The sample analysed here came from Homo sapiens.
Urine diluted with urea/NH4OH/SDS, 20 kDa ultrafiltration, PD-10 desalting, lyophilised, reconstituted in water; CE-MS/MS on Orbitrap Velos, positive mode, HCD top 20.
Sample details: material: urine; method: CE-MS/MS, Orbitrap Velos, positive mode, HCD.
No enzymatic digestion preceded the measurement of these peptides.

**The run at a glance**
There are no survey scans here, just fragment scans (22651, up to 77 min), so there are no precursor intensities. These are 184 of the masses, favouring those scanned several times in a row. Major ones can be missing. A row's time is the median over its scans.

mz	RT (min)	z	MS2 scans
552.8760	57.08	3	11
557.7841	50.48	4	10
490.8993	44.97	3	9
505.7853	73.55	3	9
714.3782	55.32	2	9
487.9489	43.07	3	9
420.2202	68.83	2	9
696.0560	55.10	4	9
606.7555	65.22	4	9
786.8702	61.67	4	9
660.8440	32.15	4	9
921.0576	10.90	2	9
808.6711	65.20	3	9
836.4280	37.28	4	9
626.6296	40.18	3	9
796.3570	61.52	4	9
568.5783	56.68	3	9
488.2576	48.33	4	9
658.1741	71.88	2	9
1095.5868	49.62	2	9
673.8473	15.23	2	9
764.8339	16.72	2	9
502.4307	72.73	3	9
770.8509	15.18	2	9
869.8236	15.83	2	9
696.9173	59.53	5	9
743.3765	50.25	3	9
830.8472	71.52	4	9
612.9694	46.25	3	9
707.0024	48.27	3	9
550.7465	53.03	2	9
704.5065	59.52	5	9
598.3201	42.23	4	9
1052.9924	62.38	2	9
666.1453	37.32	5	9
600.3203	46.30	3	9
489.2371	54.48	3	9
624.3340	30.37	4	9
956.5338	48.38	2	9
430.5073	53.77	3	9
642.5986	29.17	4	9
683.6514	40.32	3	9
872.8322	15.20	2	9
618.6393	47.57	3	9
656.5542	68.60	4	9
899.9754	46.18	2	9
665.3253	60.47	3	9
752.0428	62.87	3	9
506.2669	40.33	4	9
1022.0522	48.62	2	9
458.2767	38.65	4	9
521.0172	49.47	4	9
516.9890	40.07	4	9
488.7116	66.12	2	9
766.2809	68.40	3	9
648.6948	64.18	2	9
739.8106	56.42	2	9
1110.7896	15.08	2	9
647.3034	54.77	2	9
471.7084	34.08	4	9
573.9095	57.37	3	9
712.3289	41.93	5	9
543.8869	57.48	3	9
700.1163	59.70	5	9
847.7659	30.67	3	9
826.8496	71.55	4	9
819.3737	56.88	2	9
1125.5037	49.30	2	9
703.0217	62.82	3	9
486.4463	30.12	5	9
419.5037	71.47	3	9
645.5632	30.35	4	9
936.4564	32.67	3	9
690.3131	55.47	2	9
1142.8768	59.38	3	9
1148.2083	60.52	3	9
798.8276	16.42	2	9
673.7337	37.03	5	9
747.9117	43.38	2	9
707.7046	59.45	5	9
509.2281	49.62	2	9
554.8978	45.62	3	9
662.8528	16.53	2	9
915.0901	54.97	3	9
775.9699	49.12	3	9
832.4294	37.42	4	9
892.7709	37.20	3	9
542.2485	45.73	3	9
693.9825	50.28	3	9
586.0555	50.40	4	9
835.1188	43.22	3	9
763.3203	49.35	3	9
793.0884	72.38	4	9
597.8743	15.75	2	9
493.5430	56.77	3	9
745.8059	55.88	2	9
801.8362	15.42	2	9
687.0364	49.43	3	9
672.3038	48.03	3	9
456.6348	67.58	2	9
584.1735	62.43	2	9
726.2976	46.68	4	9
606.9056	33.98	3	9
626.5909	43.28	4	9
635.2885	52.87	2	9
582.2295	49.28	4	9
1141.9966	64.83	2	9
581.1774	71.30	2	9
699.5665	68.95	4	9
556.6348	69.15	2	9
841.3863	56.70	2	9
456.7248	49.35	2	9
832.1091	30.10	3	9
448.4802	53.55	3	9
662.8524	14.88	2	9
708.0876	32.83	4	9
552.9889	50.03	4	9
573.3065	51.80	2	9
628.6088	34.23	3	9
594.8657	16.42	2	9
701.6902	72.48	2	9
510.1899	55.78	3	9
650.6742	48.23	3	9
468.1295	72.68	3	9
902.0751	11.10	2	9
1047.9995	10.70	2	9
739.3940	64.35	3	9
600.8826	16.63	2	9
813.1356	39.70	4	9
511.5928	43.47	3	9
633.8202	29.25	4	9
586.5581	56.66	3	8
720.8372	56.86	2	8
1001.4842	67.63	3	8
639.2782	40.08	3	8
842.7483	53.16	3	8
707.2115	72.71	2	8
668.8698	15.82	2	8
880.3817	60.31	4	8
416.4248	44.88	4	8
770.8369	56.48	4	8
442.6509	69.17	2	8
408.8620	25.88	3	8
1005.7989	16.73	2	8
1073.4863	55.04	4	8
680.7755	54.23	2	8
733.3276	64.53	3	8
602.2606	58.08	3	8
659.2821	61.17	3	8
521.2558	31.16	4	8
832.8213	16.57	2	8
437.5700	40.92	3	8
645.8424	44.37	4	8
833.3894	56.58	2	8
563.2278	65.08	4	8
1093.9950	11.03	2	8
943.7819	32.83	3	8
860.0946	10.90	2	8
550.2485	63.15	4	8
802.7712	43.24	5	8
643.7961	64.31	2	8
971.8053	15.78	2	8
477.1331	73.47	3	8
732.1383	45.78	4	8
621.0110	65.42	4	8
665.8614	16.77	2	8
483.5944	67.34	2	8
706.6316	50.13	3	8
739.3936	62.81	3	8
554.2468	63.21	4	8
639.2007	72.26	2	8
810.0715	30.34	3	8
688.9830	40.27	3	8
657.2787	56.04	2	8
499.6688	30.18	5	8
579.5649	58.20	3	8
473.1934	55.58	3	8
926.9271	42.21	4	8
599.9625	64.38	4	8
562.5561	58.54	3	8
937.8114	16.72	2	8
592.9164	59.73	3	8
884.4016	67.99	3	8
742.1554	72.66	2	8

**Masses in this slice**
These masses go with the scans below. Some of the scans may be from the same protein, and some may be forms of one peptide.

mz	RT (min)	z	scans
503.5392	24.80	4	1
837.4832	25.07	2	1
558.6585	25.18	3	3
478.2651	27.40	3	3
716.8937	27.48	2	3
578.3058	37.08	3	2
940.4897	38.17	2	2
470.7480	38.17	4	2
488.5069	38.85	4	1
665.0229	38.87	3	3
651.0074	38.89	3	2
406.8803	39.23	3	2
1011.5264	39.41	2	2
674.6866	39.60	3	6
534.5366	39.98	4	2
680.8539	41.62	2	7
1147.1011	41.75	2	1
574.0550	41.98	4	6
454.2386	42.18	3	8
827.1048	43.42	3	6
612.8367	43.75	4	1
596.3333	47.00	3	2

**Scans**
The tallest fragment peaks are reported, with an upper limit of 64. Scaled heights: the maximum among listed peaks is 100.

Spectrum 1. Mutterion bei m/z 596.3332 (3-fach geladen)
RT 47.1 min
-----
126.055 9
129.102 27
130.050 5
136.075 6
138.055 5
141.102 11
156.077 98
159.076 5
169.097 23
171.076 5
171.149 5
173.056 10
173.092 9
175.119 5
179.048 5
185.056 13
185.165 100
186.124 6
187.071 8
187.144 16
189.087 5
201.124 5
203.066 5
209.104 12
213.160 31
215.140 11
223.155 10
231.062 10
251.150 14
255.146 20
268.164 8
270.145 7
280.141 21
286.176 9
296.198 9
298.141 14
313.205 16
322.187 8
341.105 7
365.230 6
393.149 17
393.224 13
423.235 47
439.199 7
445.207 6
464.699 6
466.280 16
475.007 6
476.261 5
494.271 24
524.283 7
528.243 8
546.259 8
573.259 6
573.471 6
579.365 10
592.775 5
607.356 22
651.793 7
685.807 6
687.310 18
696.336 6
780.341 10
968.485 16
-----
Interpreted peaks: 156.077 [y1 +H], 255.146 [y2 +V], 423.235 [y4 +PA], 524.283 [y5 +T], 968.485 [y9], 213.160 [b2 +LV], 296.198 [b3-H2O], 185.165 [a2], 268.164 [int. PAV], 270.145 [int. TPA], 280.141 [int. AAH], 286.176 [int. TLA], 298.141 [int. PAE], 322.187 [int. AHL], 393.224 [int. LAAH], 445.207 [int. PAEF], 546.259 [int. PAEFT]
Best match: LVTLAAHLPAEFTPAVH
ID confidence: 90%
Protein: Hemoglobin subunit alpha (HBA1, P69905) (or a close relative)

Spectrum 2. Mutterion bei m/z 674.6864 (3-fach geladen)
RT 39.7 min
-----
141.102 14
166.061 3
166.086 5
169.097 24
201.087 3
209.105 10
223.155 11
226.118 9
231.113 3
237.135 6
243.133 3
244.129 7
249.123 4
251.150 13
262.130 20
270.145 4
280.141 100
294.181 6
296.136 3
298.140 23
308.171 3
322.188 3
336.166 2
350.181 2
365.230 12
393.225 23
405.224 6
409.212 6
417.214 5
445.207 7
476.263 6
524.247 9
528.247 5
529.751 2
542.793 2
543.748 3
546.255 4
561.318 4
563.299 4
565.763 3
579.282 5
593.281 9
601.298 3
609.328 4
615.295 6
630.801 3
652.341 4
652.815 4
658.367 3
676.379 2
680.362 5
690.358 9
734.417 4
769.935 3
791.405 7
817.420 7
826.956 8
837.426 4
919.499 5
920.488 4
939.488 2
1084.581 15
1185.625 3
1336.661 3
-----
Interpreted peaks: 166.086 [y1 +F], 294.181 [y2 +K], 409.212 [y3 +D], 609.328 [y5 +SL], 680.362 [y6 +A], 817.420 [y7 +H], 1084.581 [y10 +PAV], 542.793 [y10 2+], 1185.625 [y11 +T], 280.141 [b3 +AAH], 393.225 [b4 +L], 561.318 [b6 +PA], 690.358 [b7 +E], 837.426 [b8 +F], 262.130 [b3-H2O], 365.230 [a4], 141.102 [int. PA-CO], 169.097 [int. PA], 201.087 [int. AE], 209.105 [int. AH], 223.155 [int. HL-CO], 231.113 [int. FT-H2O], 237.135 [int. VH], 244.129 [int. DK], 249.123 [int. FT], 251.150 [int. HL], 270.145 [int. TPA], 296.136 [int. HAS], 298.140 [int. PAE], 308.171 [int. AVH], 322.188 [int. AHL], 405.224 [int. PAVH], 417.214 [int. FTPA], 445.207 [int. PAEF], 476.263 [int. PAVHA], 546.255 [int. PAEFT]
Best match: AAHLPAEFTPAVHASLDKF
ID confidence: 99%
Protein: Hemoglobin subunit alpha (HBA1, P69905) (or a close relative)

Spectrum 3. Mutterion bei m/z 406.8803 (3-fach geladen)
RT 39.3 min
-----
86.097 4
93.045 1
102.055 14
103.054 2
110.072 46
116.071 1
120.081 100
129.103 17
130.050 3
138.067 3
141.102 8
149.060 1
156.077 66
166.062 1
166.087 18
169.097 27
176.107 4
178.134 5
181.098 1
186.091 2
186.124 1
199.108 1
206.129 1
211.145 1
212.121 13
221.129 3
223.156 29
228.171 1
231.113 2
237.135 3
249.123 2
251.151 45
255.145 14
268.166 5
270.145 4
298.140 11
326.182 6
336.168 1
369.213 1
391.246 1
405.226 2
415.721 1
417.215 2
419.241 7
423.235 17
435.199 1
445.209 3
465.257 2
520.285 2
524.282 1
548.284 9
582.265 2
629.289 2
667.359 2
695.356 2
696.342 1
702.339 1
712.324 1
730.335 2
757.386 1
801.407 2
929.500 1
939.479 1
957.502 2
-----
Against scan 1, this peptide measures about 568.36 Da lighter. Recurring here: that scan's y1, y2, y4 and y5.
Interpreted peaks: 156.077 [y1 +H], 255.145 [y2 +V], 326.182 [y3 +A], 423.235 [y4 +P], 212.121 [y4 2+], 524.282 [y5 +T], 251.151 [b2 +HL], 419.241 [b4 +PA], 548.284 [b5 +E], 695.356 [b6 +F], 138.067 [y1-H2O], 237.135 [y2-H2O], 405.226 [y4-H2O], 223.156 [a2], 391.246 [a4], 520.285 [a5], 667.359 [a6], 141.102 [int. PA-CO], 169.097 [int. PA], 181.098 [int. TP-H2O], 199.108 [int. TP], 211.145 [int. LP], 221.129 [int. FT-CO], 231.113 [int. FT-H2O], 249.123 [int. FT], 268.166 [int. PAV], 270.145 [int. TPA], 298.140 [int. PAE], 369.213 [int. TPAV], 417.215 [int. FTPA], 445.209 [int. PAEF], 86.097 [imm. L/I], 102.055 [imm. E], 110.072 [imm. H], 120.081 [imm. F]
Best match: HLPAEFTPAVH
ID confidence: 99%
Protein: Hemoglobin subunit alpha (HBA1, P69905) (or a close relative)

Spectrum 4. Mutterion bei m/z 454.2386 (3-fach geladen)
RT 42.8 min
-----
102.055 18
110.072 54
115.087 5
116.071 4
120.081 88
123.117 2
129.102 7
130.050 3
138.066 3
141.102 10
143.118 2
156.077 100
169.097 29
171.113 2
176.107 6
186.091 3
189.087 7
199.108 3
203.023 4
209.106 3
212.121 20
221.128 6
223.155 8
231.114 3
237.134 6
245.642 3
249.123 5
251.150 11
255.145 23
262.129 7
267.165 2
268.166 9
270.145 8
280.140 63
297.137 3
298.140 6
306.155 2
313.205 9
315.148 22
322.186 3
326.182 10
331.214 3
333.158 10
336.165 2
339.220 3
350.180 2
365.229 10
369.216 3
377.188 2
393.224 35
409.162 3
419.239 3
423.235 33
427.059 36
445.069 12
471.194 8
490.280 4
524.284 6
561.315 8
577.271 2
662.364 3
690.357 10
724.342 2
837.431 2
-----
Relative to scan 3, the neutral mass is about 142.07 Da heavier. Shared peaks include scan 3's y1, y2, y3, y4, y4 2+ and y5. Moved by the same mass: scan 3's b2 to 393.224 (b4 here), b4 to 561.315 (b6 here), b5 to 690.357 (b7 here), b6 to 837.431 (b8 here).
Interpreted peaks: 156.077 [y1 +H], 255.145 [y2 +V], 326.182 [y3 +A], 423.235 [y4 +P], 212.121 [y4 2+], 524.284 [y5 +T], 280.140 [b3 +AAH], 393.224 [b4 +L], 490.280 [b5 +P], 245.642 [b5 2+], 561.315 [b6 +A], 690.357 [b7 +E], 837.431 [b8 +F], 138.066 [y1-H2O], 237.134 [y2-H2O], 262.129 [b3-H2O], 115.087 [a2], 365.229 [a4], 662.364 [a7], 141.102 [int. PA-CO], 143.118 [int. AV-CO], 169.097 [int. PA], 171.113 [int. AV], 199.108 [int. TP], 221.128 [int. FT-CO], 223.155 [int. HL-CO], 231.114 [int. FT-H2O], 249.123 [int. FT], 251.150 [int. HL], 268.166 [int. PAV], 270.145 [int. TPA], 298.140 [int. PAE], 322.186 [int. AHL], 369.216 [int. TPAV], 419.239 [int. AHLP], 102.055 [imm. E], 110.072 [imm. H], 120.081 [imm. F]
Best match: AAHLPAEFTPAVH
ID confidence: 99%
Protein: Hemoglobin subunit alpha (HBA1, P69905) (or a close relative)

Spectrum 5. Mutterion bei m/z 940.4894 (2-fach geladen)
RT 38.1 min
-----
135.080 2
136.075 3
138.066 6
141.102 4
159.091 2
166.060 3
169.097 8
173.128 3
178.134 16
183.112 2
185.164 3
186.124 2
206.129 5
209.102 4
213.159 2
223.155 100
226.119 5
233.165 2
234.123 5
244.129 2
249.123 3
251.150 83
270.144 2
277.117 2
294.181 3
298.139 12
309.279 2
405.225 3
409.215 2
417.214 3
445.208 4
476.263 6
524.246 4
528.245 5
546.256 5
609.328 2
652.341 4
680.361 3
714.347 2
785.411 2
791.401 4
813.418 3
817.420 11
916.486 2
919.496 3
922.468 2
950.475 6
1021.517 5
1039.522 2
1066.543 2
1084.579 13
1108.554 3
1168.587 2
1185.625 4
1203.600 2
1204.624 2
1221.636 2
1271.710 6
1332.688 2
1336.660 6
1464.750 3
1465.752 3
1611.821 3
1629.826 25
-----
Against scan 2, the neutral mass is about 142.07 Da lighter. Recurring here: that scan's y2, y5, y6, y7, y10 and y11. Moved by the same mass: scan 2's b4 to 251.150 (b2 here).
Interpreted peaks: 294.181 [y2 +KF], 609.328 [y5 +SLD], 680.361 [y6 +A], 817.420 [y7 +H], 916.486 [y8 +V], 1084.579 [y10 +PA], 1185.625 [y11 +T], 1332.688 [y12 +F], 1629.826 [y15 +PAE], 251.150 [b2 +HL], 1611.821 [y15-H2O], 223.155 [a2], 141.102 [int. PA-CO], 169.097 [int. PA], 209.102 [int. HA], 244.129 [int. DK], 249.123 [int. FT], 270.144 [int. TPA], 277.117 [int. EF], 298.139 [int. PAE], 405.225 [int. PAVH], 417.214 [int. FTPA], 445.208 [int. PAEF], 476.263 [int. PAVHA], 546.256 [int. PAEFT]
Best match: HLPAEFTPAVHASLDKF
ID confidence: 99%
Protein: Hemoglobin subunit alpha (HBA1, P69905) (or a close relative)

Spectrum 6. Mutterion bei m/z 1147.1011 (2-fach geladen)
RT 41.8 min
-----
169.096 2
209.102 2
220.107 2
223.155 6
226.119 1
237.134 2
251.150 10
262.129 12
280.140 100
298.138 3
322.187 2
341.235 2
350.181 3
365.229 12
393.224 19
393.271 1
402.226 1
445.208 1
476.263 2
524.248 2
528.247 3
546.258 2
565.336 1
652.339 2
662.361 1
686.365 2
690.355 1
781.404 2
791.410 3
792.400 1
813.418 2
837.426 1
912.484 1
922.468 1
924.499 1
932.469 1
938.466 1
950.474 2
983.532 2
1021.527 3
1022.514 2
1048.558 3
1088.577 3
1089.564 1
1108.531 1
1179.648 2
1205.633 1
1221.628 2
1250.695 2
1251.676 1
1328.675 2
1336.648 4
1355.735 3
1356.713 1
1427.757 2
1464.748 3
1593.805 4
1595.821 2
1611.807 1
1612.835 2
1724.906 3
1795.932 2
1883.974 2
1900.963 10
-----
Relative to scan 2, the neutral mass is about 271.15 Da heavier. Shared peaks include that scan's b3, b4, b7 and b8. Shifted by that mass: scan 2's y2 to 565.336 (y5 here), y7 to 1088.577 (y10 here), y10 to 1355.735 (y13 here).
Interpreted peaks: 565.336 [y5], 1088.577 [y10], 1355.735 [y13 +PAV], 1900.963 [y18], 280.140 [b3 +AAH], 393.224 [b4 +L], 690.355 [b7 +PAE], 837.426 [b8 +F], 938.466 [b9 +T], 1205.633 [b12 +PAV], 1883.974 [y18-NH3], 262.129 [b3-H2O], 1595.821 [b16-H2O], 365.229 [a4], 662.361 [a7], 169.096 [int. PA], 209.102 [int. AH], 223.155 [int. HL-CO], 237.134 [int. VH], 251.150 [int. HL], 298.138 [int. PAE], 322.187 [int. AHL], 445.208 [int. PAEF], 476.263 [int. PAVHA], 546.258 [int. PAEFT]
Best match: AAHLPAEFTPAVHASLDKFLAS
ID confidence: 90%
Protein: Hemoglobin subunit alpha (HBA1, P69905) (or a close relative)

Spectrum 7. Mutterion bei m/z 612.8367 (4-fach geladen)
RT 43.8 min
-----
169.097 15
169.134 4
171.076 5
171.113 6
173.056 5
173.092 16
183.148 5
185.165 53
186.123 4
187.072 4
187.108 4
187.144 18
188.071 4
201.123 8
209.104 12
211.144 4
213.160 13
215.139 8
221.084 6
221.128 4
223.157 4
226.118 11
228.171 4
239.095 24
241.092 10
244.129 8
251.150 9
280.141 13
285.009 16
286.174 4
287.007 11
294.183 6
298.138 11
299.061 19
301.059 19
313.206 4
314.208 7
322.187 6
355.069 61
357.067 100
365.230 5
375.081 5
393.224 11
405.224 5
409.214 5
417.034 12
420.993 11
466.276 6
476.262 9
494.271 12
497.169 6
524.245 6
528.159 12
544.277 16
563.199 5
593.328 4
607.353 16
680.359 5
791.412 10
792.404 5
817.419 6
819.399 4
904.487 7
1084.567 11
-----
Against scan 2, this peptide measures about 426.28 Da heavier. Shared peaks include scan 2's y2, y3, y6, y7 and y10.
Interpreted peaks: 294.183 [y2 +KF], 409.214 [y3 +D], 680.359 [y6 +ASL], 817.419 [y7 +H], 494.271 [y9 2+ +AV], 1084.567 [y10 +P], 593.328 [y11 2+ +T], 213.160 [b2 +LV], 314.208 [b3 +T], 185.165 [a2]
Best match: LVTLAAHLPAEFTPAVHASLDKF
ID confidence: 90%
Protein: Hemoglobin subunit alpha (HBA1, P69905) (or a close relative)

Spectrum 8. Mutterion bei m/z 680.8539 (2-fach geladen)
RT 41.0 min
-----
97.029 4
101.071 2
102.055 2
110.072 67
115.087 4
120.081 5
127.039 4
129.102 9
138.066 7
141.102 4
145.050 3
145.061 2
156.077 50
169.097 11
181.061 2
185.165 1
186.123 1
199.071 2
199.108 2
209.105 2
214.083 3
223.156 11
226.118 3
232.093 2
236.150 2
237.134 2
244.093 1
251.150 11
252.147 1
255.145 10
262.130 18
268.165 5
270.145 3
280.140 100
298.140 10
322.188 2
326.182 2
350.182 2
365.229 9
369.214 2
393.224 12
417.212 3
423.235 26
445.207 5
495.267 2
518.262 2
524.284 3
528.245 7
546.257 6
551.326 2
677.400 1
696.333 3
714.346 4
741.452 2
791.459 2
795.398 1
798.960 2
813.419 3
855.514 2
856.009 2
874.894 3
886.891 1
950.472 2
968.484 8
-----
Same neutral mass as scan 4, at another charge, but 2 min earlier. Shared peaks include scan 4's b3, b4, y1, y2, y3, y4 and y5.
Interpreted peaks: 156.077 [y1 +H], 255.145 [y2 +V], 326.182 [y3 +A], 423.235 [y4 +P], 524.284 [y5 +T], 968.484 [y9], 280.140 [b3 +AAH], 393.224 [b4 +L], 518.262 [b10 2+], 138.066 [y1-H2O], 237.134 [y2-H2O], 950.472 [y9-H2O], 262.130 [b3-H2O], 115.087 [a2], 252.147 [a3], 365.229 [a4], 141.102 [int. PA-CO], 169.097 [int. PA], 199.108 [int. TP], 209.105 [int. AH], 223.156 [int. HL-CO], 251.150 [int. HL], 268.165 [int. PAV], 270.145 [int. TPA], 298.140 [int. PAE], 322.188 [int. AHL], 369.214 [int. TPAV], 417.212 [int. FTPA], 445.207 [int. PAEF], 546.257 [int. PAEFT], 102.055 [imm. E], 110.072 [imm. H], 120.081 [imm. F]
Best match: AAHLPAEFTPAVH
ID confidence: 99%
Protein: Hemoglobin subunit alpha (HBA1, P69905) (or a close relative)

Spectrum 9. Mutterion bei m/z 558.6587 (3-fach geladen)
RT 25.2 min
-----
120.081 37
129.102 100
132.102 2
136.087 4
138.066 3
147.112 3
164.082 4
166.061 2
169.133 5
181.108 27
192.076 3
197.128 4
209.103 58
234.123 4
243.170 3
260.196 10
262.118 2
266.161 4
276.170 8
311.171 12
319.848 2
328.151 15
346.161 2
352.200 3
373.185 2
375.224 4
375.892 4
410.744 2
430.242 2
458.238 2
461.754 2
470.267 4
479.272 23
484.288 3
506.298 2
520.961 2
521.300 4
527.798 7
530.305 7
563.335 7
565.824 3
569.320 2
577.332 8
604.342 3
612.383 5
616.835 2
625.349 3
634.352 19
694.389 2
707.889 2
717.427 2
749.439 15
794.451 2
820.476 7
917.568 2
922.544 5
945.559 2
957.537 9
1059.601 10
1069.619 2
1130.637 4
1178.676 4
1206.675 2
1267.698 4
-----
Interpreted peaks: 132.102 [y1 +L], 260.196 [y2 +K], 717.427 [y6], 209.103 [b2 +HA], 346.161 [b3 +H], 957.537 [b8], 479.272 [b8 2+], 527.798 [b9 2+ +P], 577.332 [b10 2+ +V], 1267.698 [b11 +N], 634.352 [b11 2+], 707.889 [b12 2+ +F], 243.170 [y2-NH3], 1069.619 [y9-H2O], 328.151 [b3-H2O], 470.267 [b8-H2O 2+], 625.349 [b11-H2O 2+], 181.108 [a2], 169.133 [int. PV-CO], 197.128 [int. PV], 234.123 [int. NF-CO], 262.118 [int. NF], 266.161 [int. HK], 276.170 [int. FK], 311.171 [int. PVN], 458.238 [int. PVNF], 484.288 [int. LRVD], 120.081 [imm. F]
Best match: HAHKLRVDPVNFKL
ID confidence: 99%
Protein: Hemoglobin subunit alpha (HBA1, P69905) (or a close relative)

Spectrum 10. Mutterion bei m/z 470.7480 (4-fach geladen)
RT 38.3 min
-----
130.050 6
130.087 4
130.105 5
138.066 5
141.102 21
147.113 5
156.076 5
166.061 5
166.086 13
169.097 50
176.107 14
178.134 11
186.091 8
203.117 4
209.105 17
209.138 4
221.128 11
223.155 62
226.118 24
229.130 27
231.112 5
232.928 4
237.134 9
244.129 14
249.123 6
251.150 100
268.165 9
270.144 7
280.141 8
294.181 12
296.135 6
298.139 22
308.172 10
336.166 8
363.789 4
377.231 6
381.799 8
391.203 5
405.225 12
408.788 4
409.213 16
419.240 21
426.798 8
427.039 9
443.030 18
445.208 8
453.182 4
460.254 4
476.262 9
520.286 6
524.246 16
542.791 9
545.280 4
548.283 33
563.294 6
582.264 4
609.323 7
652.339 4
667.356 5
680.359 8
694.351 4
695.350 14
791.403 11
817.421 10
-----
The same neutral mass as scan 5, in a different charge state and at about the same time. Shared peaks include scan 5's b2, y2, y5, y6 and y7.
Interpreted peaks: 166.086 [y1 +F], 294.181 [y2 +K], 609.323 [y5 +SLD], 680.359 [y6 +A], 817.421 [y7 +H], 542.791 [y10 2+ +PAV], 251.150 [b2 +HL], 419.240 [b4 +PA], 548.283 [b5 +E], 695.350 [b6 +F], 223.155 [a2], 520.286 [a5], 667.356 [a6], 268.165 [int. PAV], 270.144 [int. TPA], 296.135 [int. HAS], 298.139 [int. PAE], 308.172 [int. AVH], 405.225 [int. PAVH], 445.208 [int. PAEF], 476.262 [int. PAVHA], 563.294 [int. PAVHAS]
Best match: HLPAEFTPAVHASLDKF
ID confidence: 99%
Protein: Hemoglobin subunit alpha (HBA1, P69905) (or a close relative)

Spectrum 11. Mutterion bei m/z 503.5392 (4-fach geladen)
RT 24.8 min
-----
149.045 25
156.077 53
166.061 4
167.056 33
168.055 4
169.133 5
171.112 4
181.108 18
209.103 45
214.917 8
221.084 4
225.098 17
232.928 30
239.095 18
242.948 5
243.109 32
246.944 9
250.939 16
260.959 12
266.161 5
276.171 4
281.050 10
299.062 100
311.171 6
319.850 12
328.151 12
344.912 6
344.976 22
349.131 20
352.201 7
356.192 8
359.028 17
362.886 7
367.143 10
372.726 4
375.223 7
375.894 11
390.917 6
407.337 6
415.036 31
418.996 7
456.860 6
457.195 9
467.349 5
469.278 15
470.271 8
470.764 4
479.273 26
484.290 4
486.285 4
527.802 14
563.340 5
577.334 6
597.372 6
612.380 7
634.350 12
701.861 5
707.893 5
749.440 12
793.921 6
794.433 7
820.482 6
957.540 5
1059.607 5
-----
Compared with scan 9, the neutral mass is about 337.17 Da heavier. Shared peaks include that scan's b2, b8, b8 2+, b9 2+, b10 2+, b11 2+ and b12 2+. Moved by the same mass: that scan's y1 to 469.278 (y4 here), y2 to 597.372 (y5 here).
Interpreted peaks: 156.077 [y1 +H], 243.109 [y2 +S], 356.192 [y3 +L], 469.278 [y4 +L], 597.372 [y5 +K], 372.726 [y6 2+ +F], 209.103 [b2 +HA], 957.540 [b8], 479.273 [b8 2+], 319.850 [b8 3+], 527.802 [b9 2+ +P], 352.201 [b9 3+], 577.334 [b10 2+ +V], 634.350 [b11 2+ +N], 707.893 [b12 2+ +F], 225.098 [y2-H2O], 328.151 [b3-H2O], 470.271 [b8-H2O 2+], 470.764 [b8-NH3 2+], 181.108 [a2], 311.171 [int. PVN], 484.290 [int. LRVD]
Best match: HAHKLRVDPVNFKLLSH
ID confidence: 99%
Protein: Hemoglobin subunit alpha (HBA1, P69905) (or a close relative)

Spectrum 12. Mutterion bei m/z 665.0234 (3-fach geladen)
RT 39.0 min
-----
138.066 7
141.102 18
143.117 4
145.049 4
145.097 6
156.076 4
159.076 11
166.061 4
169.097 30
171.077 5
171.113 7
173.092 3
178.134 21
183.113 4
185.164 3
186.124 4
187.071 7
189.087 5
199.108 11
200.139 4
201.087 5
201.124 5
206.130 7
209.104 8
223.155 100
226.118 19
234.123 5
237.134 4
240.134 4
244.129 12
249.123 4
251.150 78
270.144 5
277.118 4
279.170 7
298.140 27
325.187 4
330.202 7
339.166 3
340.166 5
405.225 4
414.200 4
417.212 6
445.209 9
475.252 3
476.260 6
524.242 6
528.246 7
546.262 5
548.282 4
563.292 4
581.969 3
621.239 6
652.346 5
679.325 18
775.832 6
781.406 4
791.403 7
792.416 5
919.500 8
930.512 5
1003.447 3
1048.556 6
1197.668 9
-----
Against scan 5, the neutral mass is about 113.08 Da heavier. The peaks in common include scan 5's b2. Shifted by that mass: scan 5's y7 to 930.512 (y8 here), y10 to 1197.668 (y11 here).
Interpreted peaks: 279.170 [y2 +FL], 930.512 [y8], 1197.668 [y11 +PAV], 251.150 [b2 +HL], 548.282 [b5 +PAE], 919.500 [y17-H2O 2+], 223.155 [a2], 270.144 [int. TPA], 298.140 [int. PAE], 405.225 [int. PAVH], 417.212 [int. FTPA], 445.209 [int. PAEF], 476.260 [int. PAVHA], 563.292 [int. PAVHAS]
Best match: HLPAEFTPAVHASLDKFL
ID confidence: 90%
Protein: Hemoglobin subunit alpha (HBA1, P69905) (or a close relative)

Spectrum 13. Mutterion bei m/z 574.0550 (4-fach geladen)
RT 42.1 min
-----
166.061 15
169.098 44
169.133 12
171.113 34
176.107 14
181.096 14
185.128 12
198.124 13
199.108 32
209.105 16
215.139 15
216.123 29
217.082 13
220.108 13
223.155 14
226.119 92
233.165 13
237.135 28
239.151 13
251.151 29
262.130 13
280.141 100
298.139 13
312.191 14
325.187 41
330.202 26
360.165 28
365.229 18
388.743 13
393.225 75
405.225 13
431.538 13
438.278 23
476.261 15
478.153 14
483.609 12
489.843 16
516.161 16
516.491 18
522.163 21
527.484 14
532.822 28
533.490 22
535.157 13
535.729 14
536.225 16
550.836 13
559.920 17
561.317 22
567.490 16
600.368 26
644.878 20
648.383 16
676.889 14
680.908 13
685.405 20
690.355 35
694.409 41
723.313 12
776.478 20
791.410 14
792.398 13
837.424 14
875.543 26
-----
Same neutral mass as scan 6, at another charge and at about the same time. Shared peaks include scan 6's b3, b4, b7 and b8.
Interpreted peaks: 476.261 [y9 2+], 280.141 [b3 +AAH], 393.225 [b4 +L], 561.317 [b6 +PA], 690.355 [b7 +E], 837.424 [b8 +F], 262.130 [b3-H2O], 365.229 [a4]
Best match: AAHLPAEFTPAVHASLDKFLAS
ID confidence: 90%
Protein: Hemoglobin subunit alpha (HBA1, P69905) (or a close relative)
Likely also present: VRYTKKVPQVSTPTL/3 at m/z 573.01, with 330.202 [y3], 648.383 [b5], 776.478 [b6], 875.543 [b7]

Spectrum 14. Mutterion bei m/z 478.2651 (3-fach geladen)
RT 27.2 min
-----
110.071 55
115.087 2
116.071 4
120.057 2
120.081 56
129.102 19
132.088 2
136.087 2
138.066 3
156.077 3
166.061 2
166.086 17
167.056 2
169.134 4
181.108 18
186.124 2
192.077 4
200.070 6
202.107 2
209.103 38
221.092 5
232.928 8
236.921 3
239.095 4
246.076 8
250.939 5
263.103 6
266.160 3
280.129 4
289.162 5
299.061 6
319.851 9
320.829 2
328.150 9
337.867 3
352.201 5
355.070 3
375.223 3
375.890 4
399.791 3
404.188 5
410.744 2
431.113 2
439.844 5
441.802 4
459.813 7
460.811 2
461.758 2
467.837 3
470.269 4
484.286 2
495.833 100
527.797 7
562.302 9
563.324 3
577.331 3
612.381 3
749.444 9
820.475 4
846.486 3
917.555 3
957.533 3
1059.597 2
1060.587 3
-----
Against scan 9, the neutral mass is about 241.18 Da lighter. Shared peaks include scan 9's b2, b8, b9 2+ and b10 2+.
Interpreted peaks: 166.086 [y1 +F], 280.129 [y2 +N], 209.103 [b2 +HA], 957.533 [b8], 527.797 [b9 2+ +P], 577.331 [b10 2+ +V], 263.103 [y2-NH3], 328.150 [b3-H2O], 470.269 [b8-H2O 2+], 181.108 [a2], 266.160 [int. HK], 484.286 [int. LRVD], 110.071 [imm. H], 120.081 [imm. F]
Best match: HAHKLRVDPVNF
ID confidence: 90%
Protein: Hemoglobin subunit alpha (HBA1, P69905) (or a close relative)

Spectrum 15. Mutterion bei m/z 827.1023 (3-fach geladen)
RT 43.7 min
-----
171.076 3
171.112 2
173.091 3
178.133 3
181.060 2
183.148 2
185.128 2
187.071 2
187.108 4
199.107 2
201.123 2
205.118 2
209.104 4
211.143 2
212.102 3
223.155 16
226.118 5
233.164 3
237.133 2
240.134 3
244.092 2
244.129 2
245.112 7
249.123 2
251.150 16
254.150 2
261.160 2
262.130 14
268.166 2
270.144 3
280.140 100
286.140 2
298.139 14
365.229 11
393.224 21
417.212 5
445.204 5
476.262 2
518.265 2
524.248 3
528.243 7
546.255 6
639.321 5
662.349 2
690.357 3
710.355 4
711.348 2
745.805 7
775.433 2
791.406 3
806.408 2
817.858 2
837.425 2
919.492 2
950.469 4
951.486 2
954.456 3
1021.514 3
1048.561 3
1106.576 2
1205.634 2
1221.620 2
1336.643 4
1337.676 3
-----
Compared with scan 13, the neutral mass is about 186.09 Da heavier. The peaks in common include scan 13's b3, b4, b7 and b8.
Interpreted peaks: 205.118 [y2 +VS], 280.140 [b3 +AAH], 393.224 [b4 +L], 690.357 [b7 +PAE], 837.425 [b8 +F], 518.265 [b10 2+ +TP], 1205.634 [b12 +AV], 187.108 [y2-H2O], 1048.561 [y10-H2O], 951.486 [y18-NH3 2+], 262.130 [b3-H2O], 365.229 [a4], 171.112 [int. AV], 183.148 [int. LP-CO], 185.128 [int. LA], 199.107 [int. TP], 201.123 [int. SL], 209.104 [int. AH], 211.143 [int. LP], 223.155 [int. HL-CO], 233.164 [int. FL-CO], 237.133 [int. VH], 244.129 [int. DK], 249.123 [int. FT], 251.150 [int. HL], 261.160 [int. FL], 268.166 [int. PAV], 270.144 [int. TPA], 298.139 [int. PAE], 417.212 [int. FTPA], 445.204 [int. PAEF], 476.262 [int. PAVHA], 546.255 [int. PAEFT]
Best match: AAHLPAEFTPAVHASLDKFLASVS
ID confidence: 90%
Protein: Hemoglobin subunit alpha (HBA1, P69905) (or a close relative)

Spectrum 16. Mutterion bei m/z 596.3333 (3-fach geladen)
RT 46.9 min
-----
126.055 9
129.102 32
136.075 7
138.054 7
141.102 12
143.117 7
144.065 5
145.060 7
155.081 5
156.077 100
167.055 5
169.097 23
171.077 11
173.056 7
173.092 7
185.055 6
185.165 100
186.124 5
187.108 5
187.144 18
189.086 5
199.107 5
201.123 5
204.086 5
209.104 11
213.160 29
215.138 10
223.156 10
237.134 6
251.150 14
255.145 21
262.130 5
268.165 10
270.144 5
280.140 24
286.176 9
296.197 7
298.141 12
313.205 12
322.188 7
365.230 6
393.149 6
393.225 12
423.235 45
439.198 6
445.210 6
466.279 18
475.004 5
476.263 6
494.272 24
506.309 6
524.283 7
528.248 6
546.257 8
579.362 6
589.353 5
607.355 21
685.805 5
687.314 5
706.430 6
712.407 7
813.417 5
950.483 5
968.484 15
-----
Same precursor as scan 1 and at about the same time. Recurring here: that scan's b2, y1, y2, y4, y5 and y9.
Interpreted peaks: 156.077 [y1 +H], 255.145 [y2 +V], 423.235 [y4 +PA], 524.283 [y5 +T], 968.484 [y9], 213.160 [b2 +LV], 706.430 [b7], 237.134 [y2-H2O], 296.197 [b3-H2O], 185.165 [a2], 141.102 [int. PA-CO], 169.097 [int. PA], 187.144 [int. TL-CO], 199.107 [int. TP], 201.123 [int. VT], 209.104 [int. AH], 215.138 [int. TL], 223.156 [int. HL-CO], 251.150 [int. HL], 268.165 [int. PAV], 270.144 [int. TPA], 280.140 [int. AAH], 286.176 [int. TLA], 298.141 [int. PAE], 322.188 [int. AHL], 393.225 [int. LAAH], 445.210 [int. PAEF], 546.257 [int. PAEFT]
Best match: LVTLAAHLPAEFTPAVH
ID confidence: 90%
Protein: Hemoglobin subunit alpha (HBA1, P69905) (or a close relative)

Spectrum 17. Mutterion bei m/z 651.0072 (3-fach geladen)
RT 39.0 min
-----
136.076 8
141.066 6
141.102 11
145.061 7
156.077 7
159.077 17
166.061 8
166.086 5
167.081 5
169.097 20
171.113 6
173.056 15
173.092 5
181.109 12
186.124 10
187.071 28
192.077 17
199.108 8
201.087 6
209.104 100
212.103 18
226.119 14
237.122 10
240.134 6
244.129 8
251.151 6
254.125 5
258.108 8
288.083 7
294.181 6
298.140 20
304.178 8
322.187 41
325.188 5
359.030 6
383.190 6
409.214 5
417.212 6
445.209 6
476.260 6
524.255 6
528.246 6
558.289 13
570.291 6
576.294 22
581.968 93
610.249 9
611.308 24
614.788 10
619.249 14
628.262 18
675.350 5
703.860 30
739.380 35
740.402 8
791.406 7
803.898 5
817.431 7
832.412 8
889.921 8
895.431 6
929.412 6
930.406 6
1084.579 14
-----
Compared with scan 5, this peptide measures about 71.04 Da heavier. Shared peaks include that scan's y2 and y10. Moved by the same mass: that scan's b2 to 322.187 (b3 here).
Interpreted peaks: 166.086 [y1 +F], 294.181 [y2 +K], 1084.579 [y10], 209.104 [b2 +AH], 322.187 [b3 +L], 304.178 [b3-H2O], 181.109 [a2], 298.140 [int. PAE], 417.212 [int. FTPA], 445.209 [int. PAEF], 476.260 [int. PAVHA]
Best match: AHLPAEFTPAVHASLDKF
ID confidence: 90%
Protein: Hemoglobin subunit alpha (HBA1, P69905) (or a close relative)

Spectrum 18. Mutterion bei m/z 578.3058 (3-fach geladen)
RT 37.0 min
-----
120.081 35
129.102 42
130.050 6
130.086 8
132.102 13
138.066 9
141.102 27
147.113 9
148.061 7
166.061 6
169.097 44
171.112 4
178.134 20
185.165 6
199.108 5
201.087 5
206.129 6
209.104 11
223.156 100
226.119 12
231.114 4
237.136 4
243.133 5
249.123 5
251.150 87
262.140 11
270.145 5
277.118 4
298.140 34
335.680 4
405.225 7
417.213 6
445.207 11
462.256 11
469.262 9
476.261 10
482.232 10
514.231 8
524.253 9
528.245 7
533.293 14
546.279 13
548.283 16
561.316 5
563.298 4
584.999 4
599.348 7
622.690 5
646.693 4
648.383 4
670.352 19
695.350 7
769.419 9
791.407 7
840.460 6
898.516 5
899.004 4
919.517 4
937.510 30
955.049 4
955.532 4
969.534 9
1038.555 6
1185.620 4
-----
Against scan 10, this peptide measures about 147.07 Da lighter. Shared peaks include that scan's b2, b5 and b6. Shifted by that mass, divided by the ion's charge: that scan's y2 to 147.113 (y1 here), y5 to 462.256 (y4 here), y6 to 533.293 (y5 here), y7 to 670.352 (y6 here), y10 2+ to 469.262 (y9 2+ here).
Interpreted peaks: 147.113 [y1 +K], 262.140 [y2 +D], 462.256 [y4 +SL], 533.293 [y5 +A], 670.352 [y6 +H], 335.680 [y6 2+], 769.419 [y7 +V], 840.460 [y8 +A], 937.510 [y9 +P], 469.262 [y9 2+], 1038.555 [y10 +T], 1185.620 [y11 +F], 251.150 [b2 +HL], 548.283 [b5 +PAE], 695.350 [b6 +F], 129.102 [y1-H2O], 130.086 [y1-NH3], 223.156 [a2], 141.102 [int. PA-CO], 169.097 [int. PA], 171.112 [int. AV], 199.108 [int. TP], 201.087 [int. AE], 209.104 [int. HA], 231.114 [int. FT-H2O], 237.136 [int. VH], 249.123 [int. FT], 270.145 [int. TPA], 277.118 [int. EF], 298.140 [int. PAE], 405.225 [int. PAVH], 417.213 [int. FTPA], 445.207 [int. PAEF], 476.261 [int. PAVHA], 563.298 [int. PAVHAS], 120.081 [imm. F]
Best match: HLPAEFTPAVHASLDK
ID confidence: 99%
Protein: Hemoglobin subunit alpha (HBA1, P69905) (or a close relative)

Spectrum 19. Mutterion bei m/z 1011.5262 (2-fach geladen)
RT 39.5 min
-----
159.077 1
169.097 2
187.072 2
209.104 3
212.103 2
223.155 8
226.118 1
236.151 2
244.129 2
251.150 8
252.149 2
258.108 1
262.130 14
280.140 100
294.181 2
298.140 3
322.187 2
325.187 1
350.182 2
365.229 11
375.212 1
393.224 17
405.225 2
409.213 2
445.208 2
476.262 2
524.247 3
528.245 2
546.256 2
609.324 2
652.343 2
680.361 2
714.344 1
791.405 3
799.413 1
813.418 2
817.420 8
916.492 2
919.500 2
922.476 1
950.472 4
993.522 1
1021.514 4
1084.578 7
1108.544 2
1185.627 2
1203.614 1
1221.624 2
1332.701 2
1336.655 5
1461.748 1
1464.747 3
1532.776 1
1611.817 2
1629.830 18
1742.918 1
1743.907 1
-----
The same neutral mass as scan 2, in a different charge state and at about the same time. Shared peaks include scan 2's b4, y2, y3, y5, y6, y7, y10 and y11.
Interpreted peaks: 294.181 [y2 +KF], 409.213 [y3 +D], 609.324 [y5 +SL], 680.361 [y6 +A], 817.420 [y7 +H], 916.492 [y8 +V], 1084.578 [y10 +PA], 1185.627 [y11 +T], 1332.701 [y12 +F], 1461.748 [y13 +E], 1532.776 [y14 +A], 1629.830 [y15 +P], 1742.918 [y16 +L], 280.140 [b3 +AAH], 393.224 [b4 +L], 799.413 [y7-H2O], 1611.817 [y15-H2O], 262.130 [b3-H2O], 375.212 [b4-H2O], 252.149 [a3], 365.229 [a4], 159.077 [int. AS], 169.097 [int. PA], 209.104 [int. AH], 223.155 [int. HL-CO], 244.129 [int. DK], 251.150 [int. HL], 298.140 [int. PAE], 322.187 [int. AHL], 405.225 [int. PAVH], 445.208 [int. PAEF], 476.262 [int. PAVHA], 546.256 [int. PAEFT], 1743.907 [y16 isotope]
Best match: AAHLPAEFTPAVHASLDKF
ID confidence: 99%
Protein: Hemoglobin subunit alpha (HBA1, P69905) (or a close relative)

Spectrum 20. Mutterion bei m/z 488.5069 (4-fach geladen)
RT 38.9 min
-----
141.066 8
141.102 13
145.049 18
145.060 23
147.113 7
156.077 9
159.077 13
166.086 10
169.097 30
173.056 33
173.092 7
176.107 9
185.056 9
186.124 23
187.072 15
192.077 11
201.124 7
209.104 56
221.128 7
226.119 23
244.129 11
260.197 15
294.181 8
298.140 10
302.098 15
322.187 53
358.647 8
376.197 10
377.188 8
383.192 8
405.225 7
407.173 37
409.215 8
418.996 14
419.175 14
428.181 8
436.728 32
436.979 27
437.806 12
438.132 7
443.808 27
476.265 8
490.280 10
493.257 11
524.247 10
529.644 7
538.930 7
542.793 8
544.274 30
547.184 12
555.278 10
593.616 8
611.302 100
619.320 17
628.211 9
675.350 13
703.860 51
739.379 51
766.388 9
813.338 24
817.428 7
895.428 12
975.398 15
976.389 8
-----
The same neutral mass as scan 17, at another charge and at about the same time. Shared peaks include scan 17's b2, b3, y1 and y2.
Interpreted peaks: 166.086 [y1 +F], 294.181 [y2 +K], 817.428 [y7], 542.793 [y10 2+ +PAV], 209.104 [b2 +AH], 322.187 [b3 +L], 490.280 [b5 +PA], 619.320 [b6 +E], 766.388 [b7 +F]
Best match: AHLPAEFTPAVHASLDKF
ID confidence: 99%
Protein: Hemoglobin subunit alpha (HBA1, P69905) (or a close relative)

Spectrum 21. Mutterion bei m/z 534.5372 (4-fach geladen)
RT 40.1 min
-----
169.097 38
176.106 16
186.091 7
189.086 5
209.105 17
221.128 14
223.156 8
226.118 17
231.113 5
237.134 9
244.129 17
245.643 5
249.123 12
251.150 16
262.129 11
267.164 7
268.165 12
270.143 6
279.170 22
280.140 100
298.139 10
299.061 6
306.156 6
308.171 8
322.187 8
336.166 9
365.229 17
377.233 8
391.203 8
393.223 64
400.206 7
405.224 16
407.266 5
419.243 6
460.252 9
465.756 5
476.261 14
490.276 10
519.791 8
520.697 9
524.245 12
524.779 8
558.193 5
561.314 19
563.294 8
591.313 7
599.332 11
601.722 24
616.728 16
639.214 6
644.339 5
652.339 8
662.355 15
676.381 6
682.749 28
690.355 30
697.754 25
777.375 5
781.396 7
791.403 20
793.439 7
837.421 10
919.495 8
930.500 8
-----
Compared with scan 19, the neutral mass is about 113.08 Da heavier. Recurring here: that scan's b3 and b4. Moved by the same mass: that scan's y2 to 407.266 (y3 here), y6 to 793.439 (y7 here), y7 to 930.500 (y8 here).
Interpreted peaks: 279.170 [y2 +FL], 407.266 [y3 +K], 793.439 [y7], 930.500 [y8 +H], 465.756 [y8 2+], 599.332 [y11 2+ +PAV], 280.140 [b3 +AAH], 393.223 [b4 +L], 490.276 [b5 +P], 245.643 [b5 2+], 561.314 [b6 +A], 690.355 [b7 +E], 837.421 [b8 +F], 919.495 [y17-H2O 2+], 262.129 [b3-H2O], 365.229 [a4], 268.165 [int. PAV], 270.143 [int. TPA], 298.139 [int. PAE], 308.171 [int. AVH], 322.187 [int. AHL], 405.224 [int. PAVH], 419.243 [int. AHLP], 476.261 [int. PAVHA], 563.294 [int. PAVHAS]
Best match: AAHLPAEFTPAVHASLDKFL
ID confidence: 99%
Protein: Hemoglobin subunit alpha (HBA1, P69905) (or a close relative)

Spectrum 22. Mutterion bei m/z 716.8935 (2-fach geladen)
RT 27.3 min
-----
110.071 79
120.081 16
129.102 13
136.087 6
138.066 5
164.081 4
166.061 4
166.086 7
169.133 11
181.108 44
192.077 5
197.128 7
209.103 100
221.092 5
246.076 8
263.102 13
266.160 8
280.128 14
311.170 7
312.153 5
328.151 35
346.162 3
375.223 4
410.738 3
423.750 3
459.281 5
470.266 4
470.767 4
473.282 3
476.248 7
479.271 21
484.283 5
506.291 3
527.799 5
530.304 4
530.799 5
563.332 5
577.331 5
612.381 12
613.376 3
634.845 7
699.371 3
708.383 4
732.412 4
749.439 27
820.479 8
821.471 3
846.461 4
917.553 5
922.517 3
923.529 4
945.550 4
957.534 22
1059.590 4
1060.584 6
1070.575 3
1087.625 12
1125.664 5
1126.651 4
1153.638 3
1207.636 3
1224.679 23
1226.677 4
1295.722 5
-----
The same neutral mass as scan 14, at another charge and at about the same time. The peaks in common include that scan's b2, b8, b9 2+, b10 2+, y1 and y2.
Interpreted peaks: 166.086 [y1 +F], 280.128 [y2 +N], 476.248 [y4 +PV], 1087.625 [y9], 1224.679 [y10 +H], 1295.722 [y11 +A], 209.103 [b2 +HA], 346.162 [b3 +H], 957.534 [b8], 479.271 [b8 2+], 527.799 [b9 2+ +P], 577.331 [b10 2+ +V], 263.102 [y2-NH3], 328.151 [b3-H2O], 470.266 [b8-H2O 2+], 181.108 [a2], 708.383 [precursor-NH3 2+], 169.133 [int. PV-CO], 197.128 [int. PV], 266.160 [int. HK], 311.170 [int. PVN], 312.153 [int. VDP], 484.283 [int. LRVD], 110.071 [imm. H], 120.081 [imm. F], 470.767 [b8-H2O 2+ isotope]
Best match: HAHKLRVDPVNF
ID confidence: 99%
Protein: Hemoglobin subunit alpha (HBA1, P69905) (or a close relative)

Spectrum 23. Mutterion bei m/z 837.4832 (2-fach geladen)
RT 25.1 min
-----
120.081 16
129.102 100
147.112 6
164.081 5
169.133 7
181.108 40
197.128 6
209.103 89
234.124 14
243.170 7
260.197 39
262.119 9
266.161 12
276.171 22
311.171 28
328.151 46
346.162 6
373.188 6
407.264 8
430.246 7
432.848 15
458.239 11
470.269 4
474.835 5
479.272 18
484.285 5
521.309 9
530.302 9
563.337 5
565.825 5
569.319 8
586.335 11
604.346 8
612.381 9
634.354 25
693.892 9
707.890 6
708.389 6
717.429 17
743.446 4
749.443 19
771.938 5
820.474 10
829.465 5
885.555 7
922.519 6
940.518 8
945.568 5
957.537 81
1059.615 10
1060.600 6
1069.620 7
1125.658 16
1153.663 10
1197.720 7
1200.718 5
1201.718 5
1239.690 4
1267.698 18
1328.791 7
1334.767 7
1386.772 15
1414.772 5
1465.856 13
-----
The same neutral mass as scan 9, at another charge and at about the same time. Recurring here: scan 9's b3, b8, b8 2+, b11, b11 2+, b12 2+, y2 and y6.
Interpreted peaks: 260.197 [y2 +KL], 407.264 [y3 +F], 521.309 [y4 +N], 717.429 [y6 +PV], 1200.718 [y10], 1328.791 [y11 +K], 1465.856 [y12 +H], 209.103 [b2 +HA], 346.162 [b3 +H], 743.446 [b6 +KLR], 957.537 [b8 +VD], 479.272 [b8 2+], 1153.663 [b10 +PV], 1267.698 [b11 +N], 634.354 [b11 2+], 1414.772 [b12 +F], 707.890 [b12 2+], 771.938 [b13 2+ +K], 243.170 [y2-NH3], 1069.620 [y9-H2O], 328.151 [b3-H2O], 940.518 [b8-NH3], 470.269 [b8-H2O 2+], 181.108 [a2], 1125.658 [a10], 1386.772 [a12], 169.133 [int. PV-CO], 197.128 [int. PV], 234.124 [int. NF-CO], 262.119 [int. NF], 266.161 [int. HK], 276.171 [int. FK], 311.171 [int. PVN], 458.239 [int. PVNF], 484.285 [int. LRVD], 586.335 [int. PVNFK], 120.081 [imm. F], 708.389 [b12 2+ isotope], 1201.718 [y10 isotope]
Best match: HAHKLRVDPVNFKL
ID confidence: 99%
Protein: Hemoglobin subunit alpha (HBA1, P69905) (or a close relative)

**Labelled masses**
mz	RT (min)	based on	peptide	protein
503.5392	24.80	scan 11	HAHKLRVDPVNFKLLSH	HBA1 (or a close relative)
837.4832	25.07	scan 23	HAHKLRVDPVNFKL	HBA1 (or a close relative)
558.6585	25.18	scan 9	HAHKLRVDPVNFKL	HBA1 (or a close relative)
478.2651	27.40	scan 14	HAHKLRVDPVNF	HBA1 (or a close relative)
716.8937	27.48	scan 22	HAHKLRVDPVNF	HBA1 (or a close relative)
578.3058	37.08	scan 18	HLPAEFTPAVHASLDK	HBA1 (or a close relative)
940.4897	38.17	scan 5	HLPAEFTPAVHASLDKF	HBA1 (or a close relative)
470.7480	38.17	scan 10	HLPAEFTPAVHASLDKF	HBA1 (or a close relative)
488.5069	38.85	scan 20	AHLPAEFTPAVHASLDKF	HBA1 (or a close relative)
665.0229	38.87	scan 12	HLPAEFTPAVHASLDKFL	HBA1 (or a close relative)
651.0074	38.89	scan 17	AHLPAEFTPAVHASLDKF	HBA1 (or a close relative)
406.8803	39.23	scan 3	HLPAEFTPAVH	HBA1 (or a close relative)
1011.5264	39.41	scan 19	AAHLPAEFTPAVHASLDKF	HBA1 (or a close relative)
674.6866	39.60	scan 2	AAHLPAEFTPAVHASLDKF	HBA1 (or a close relative)
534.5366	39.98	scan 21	AAHLPAEFTPAVHASLDKFL	HBA1 (or a close relative)
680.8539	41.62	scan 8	AAHLPAEFTPAVH	HBA1 (or a close relative)
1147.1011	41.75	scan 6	AAHLPAEFTPAVHASLDKFLAS	HBA1 (or a close relative)
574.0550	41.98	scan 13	AAHLPAEFTPAVHASLDKFLAS	HBA1 (or a close relative)
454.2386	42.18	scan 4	AAHLPAEFTPAVH	HBA1 (or a close relative)
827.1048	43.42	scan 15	AAHLPAEFTPAVHASLDKFLASVS	HBA1 (or a close relative)
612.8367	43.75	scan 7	LVTLAAHLPAEFTPAVHASLDKF	HBA1 (or a close relative)
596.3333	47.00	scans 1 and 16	LVTLAAHLPAEFTPAVH	HBA1 (or a close relative)

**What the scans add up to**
- Scans 1, 2, 3, 4, 5, 6, 7, 8, 9, 10, 11, 12, 13, 14, 15, 16, 17, 18, 19, 20, 21, 22 and 23: 15 peptides of Hemoglobin subunit alpha (HBA1, P69905). These scans cover residues 88-104 and 107-134 of its 142 residues.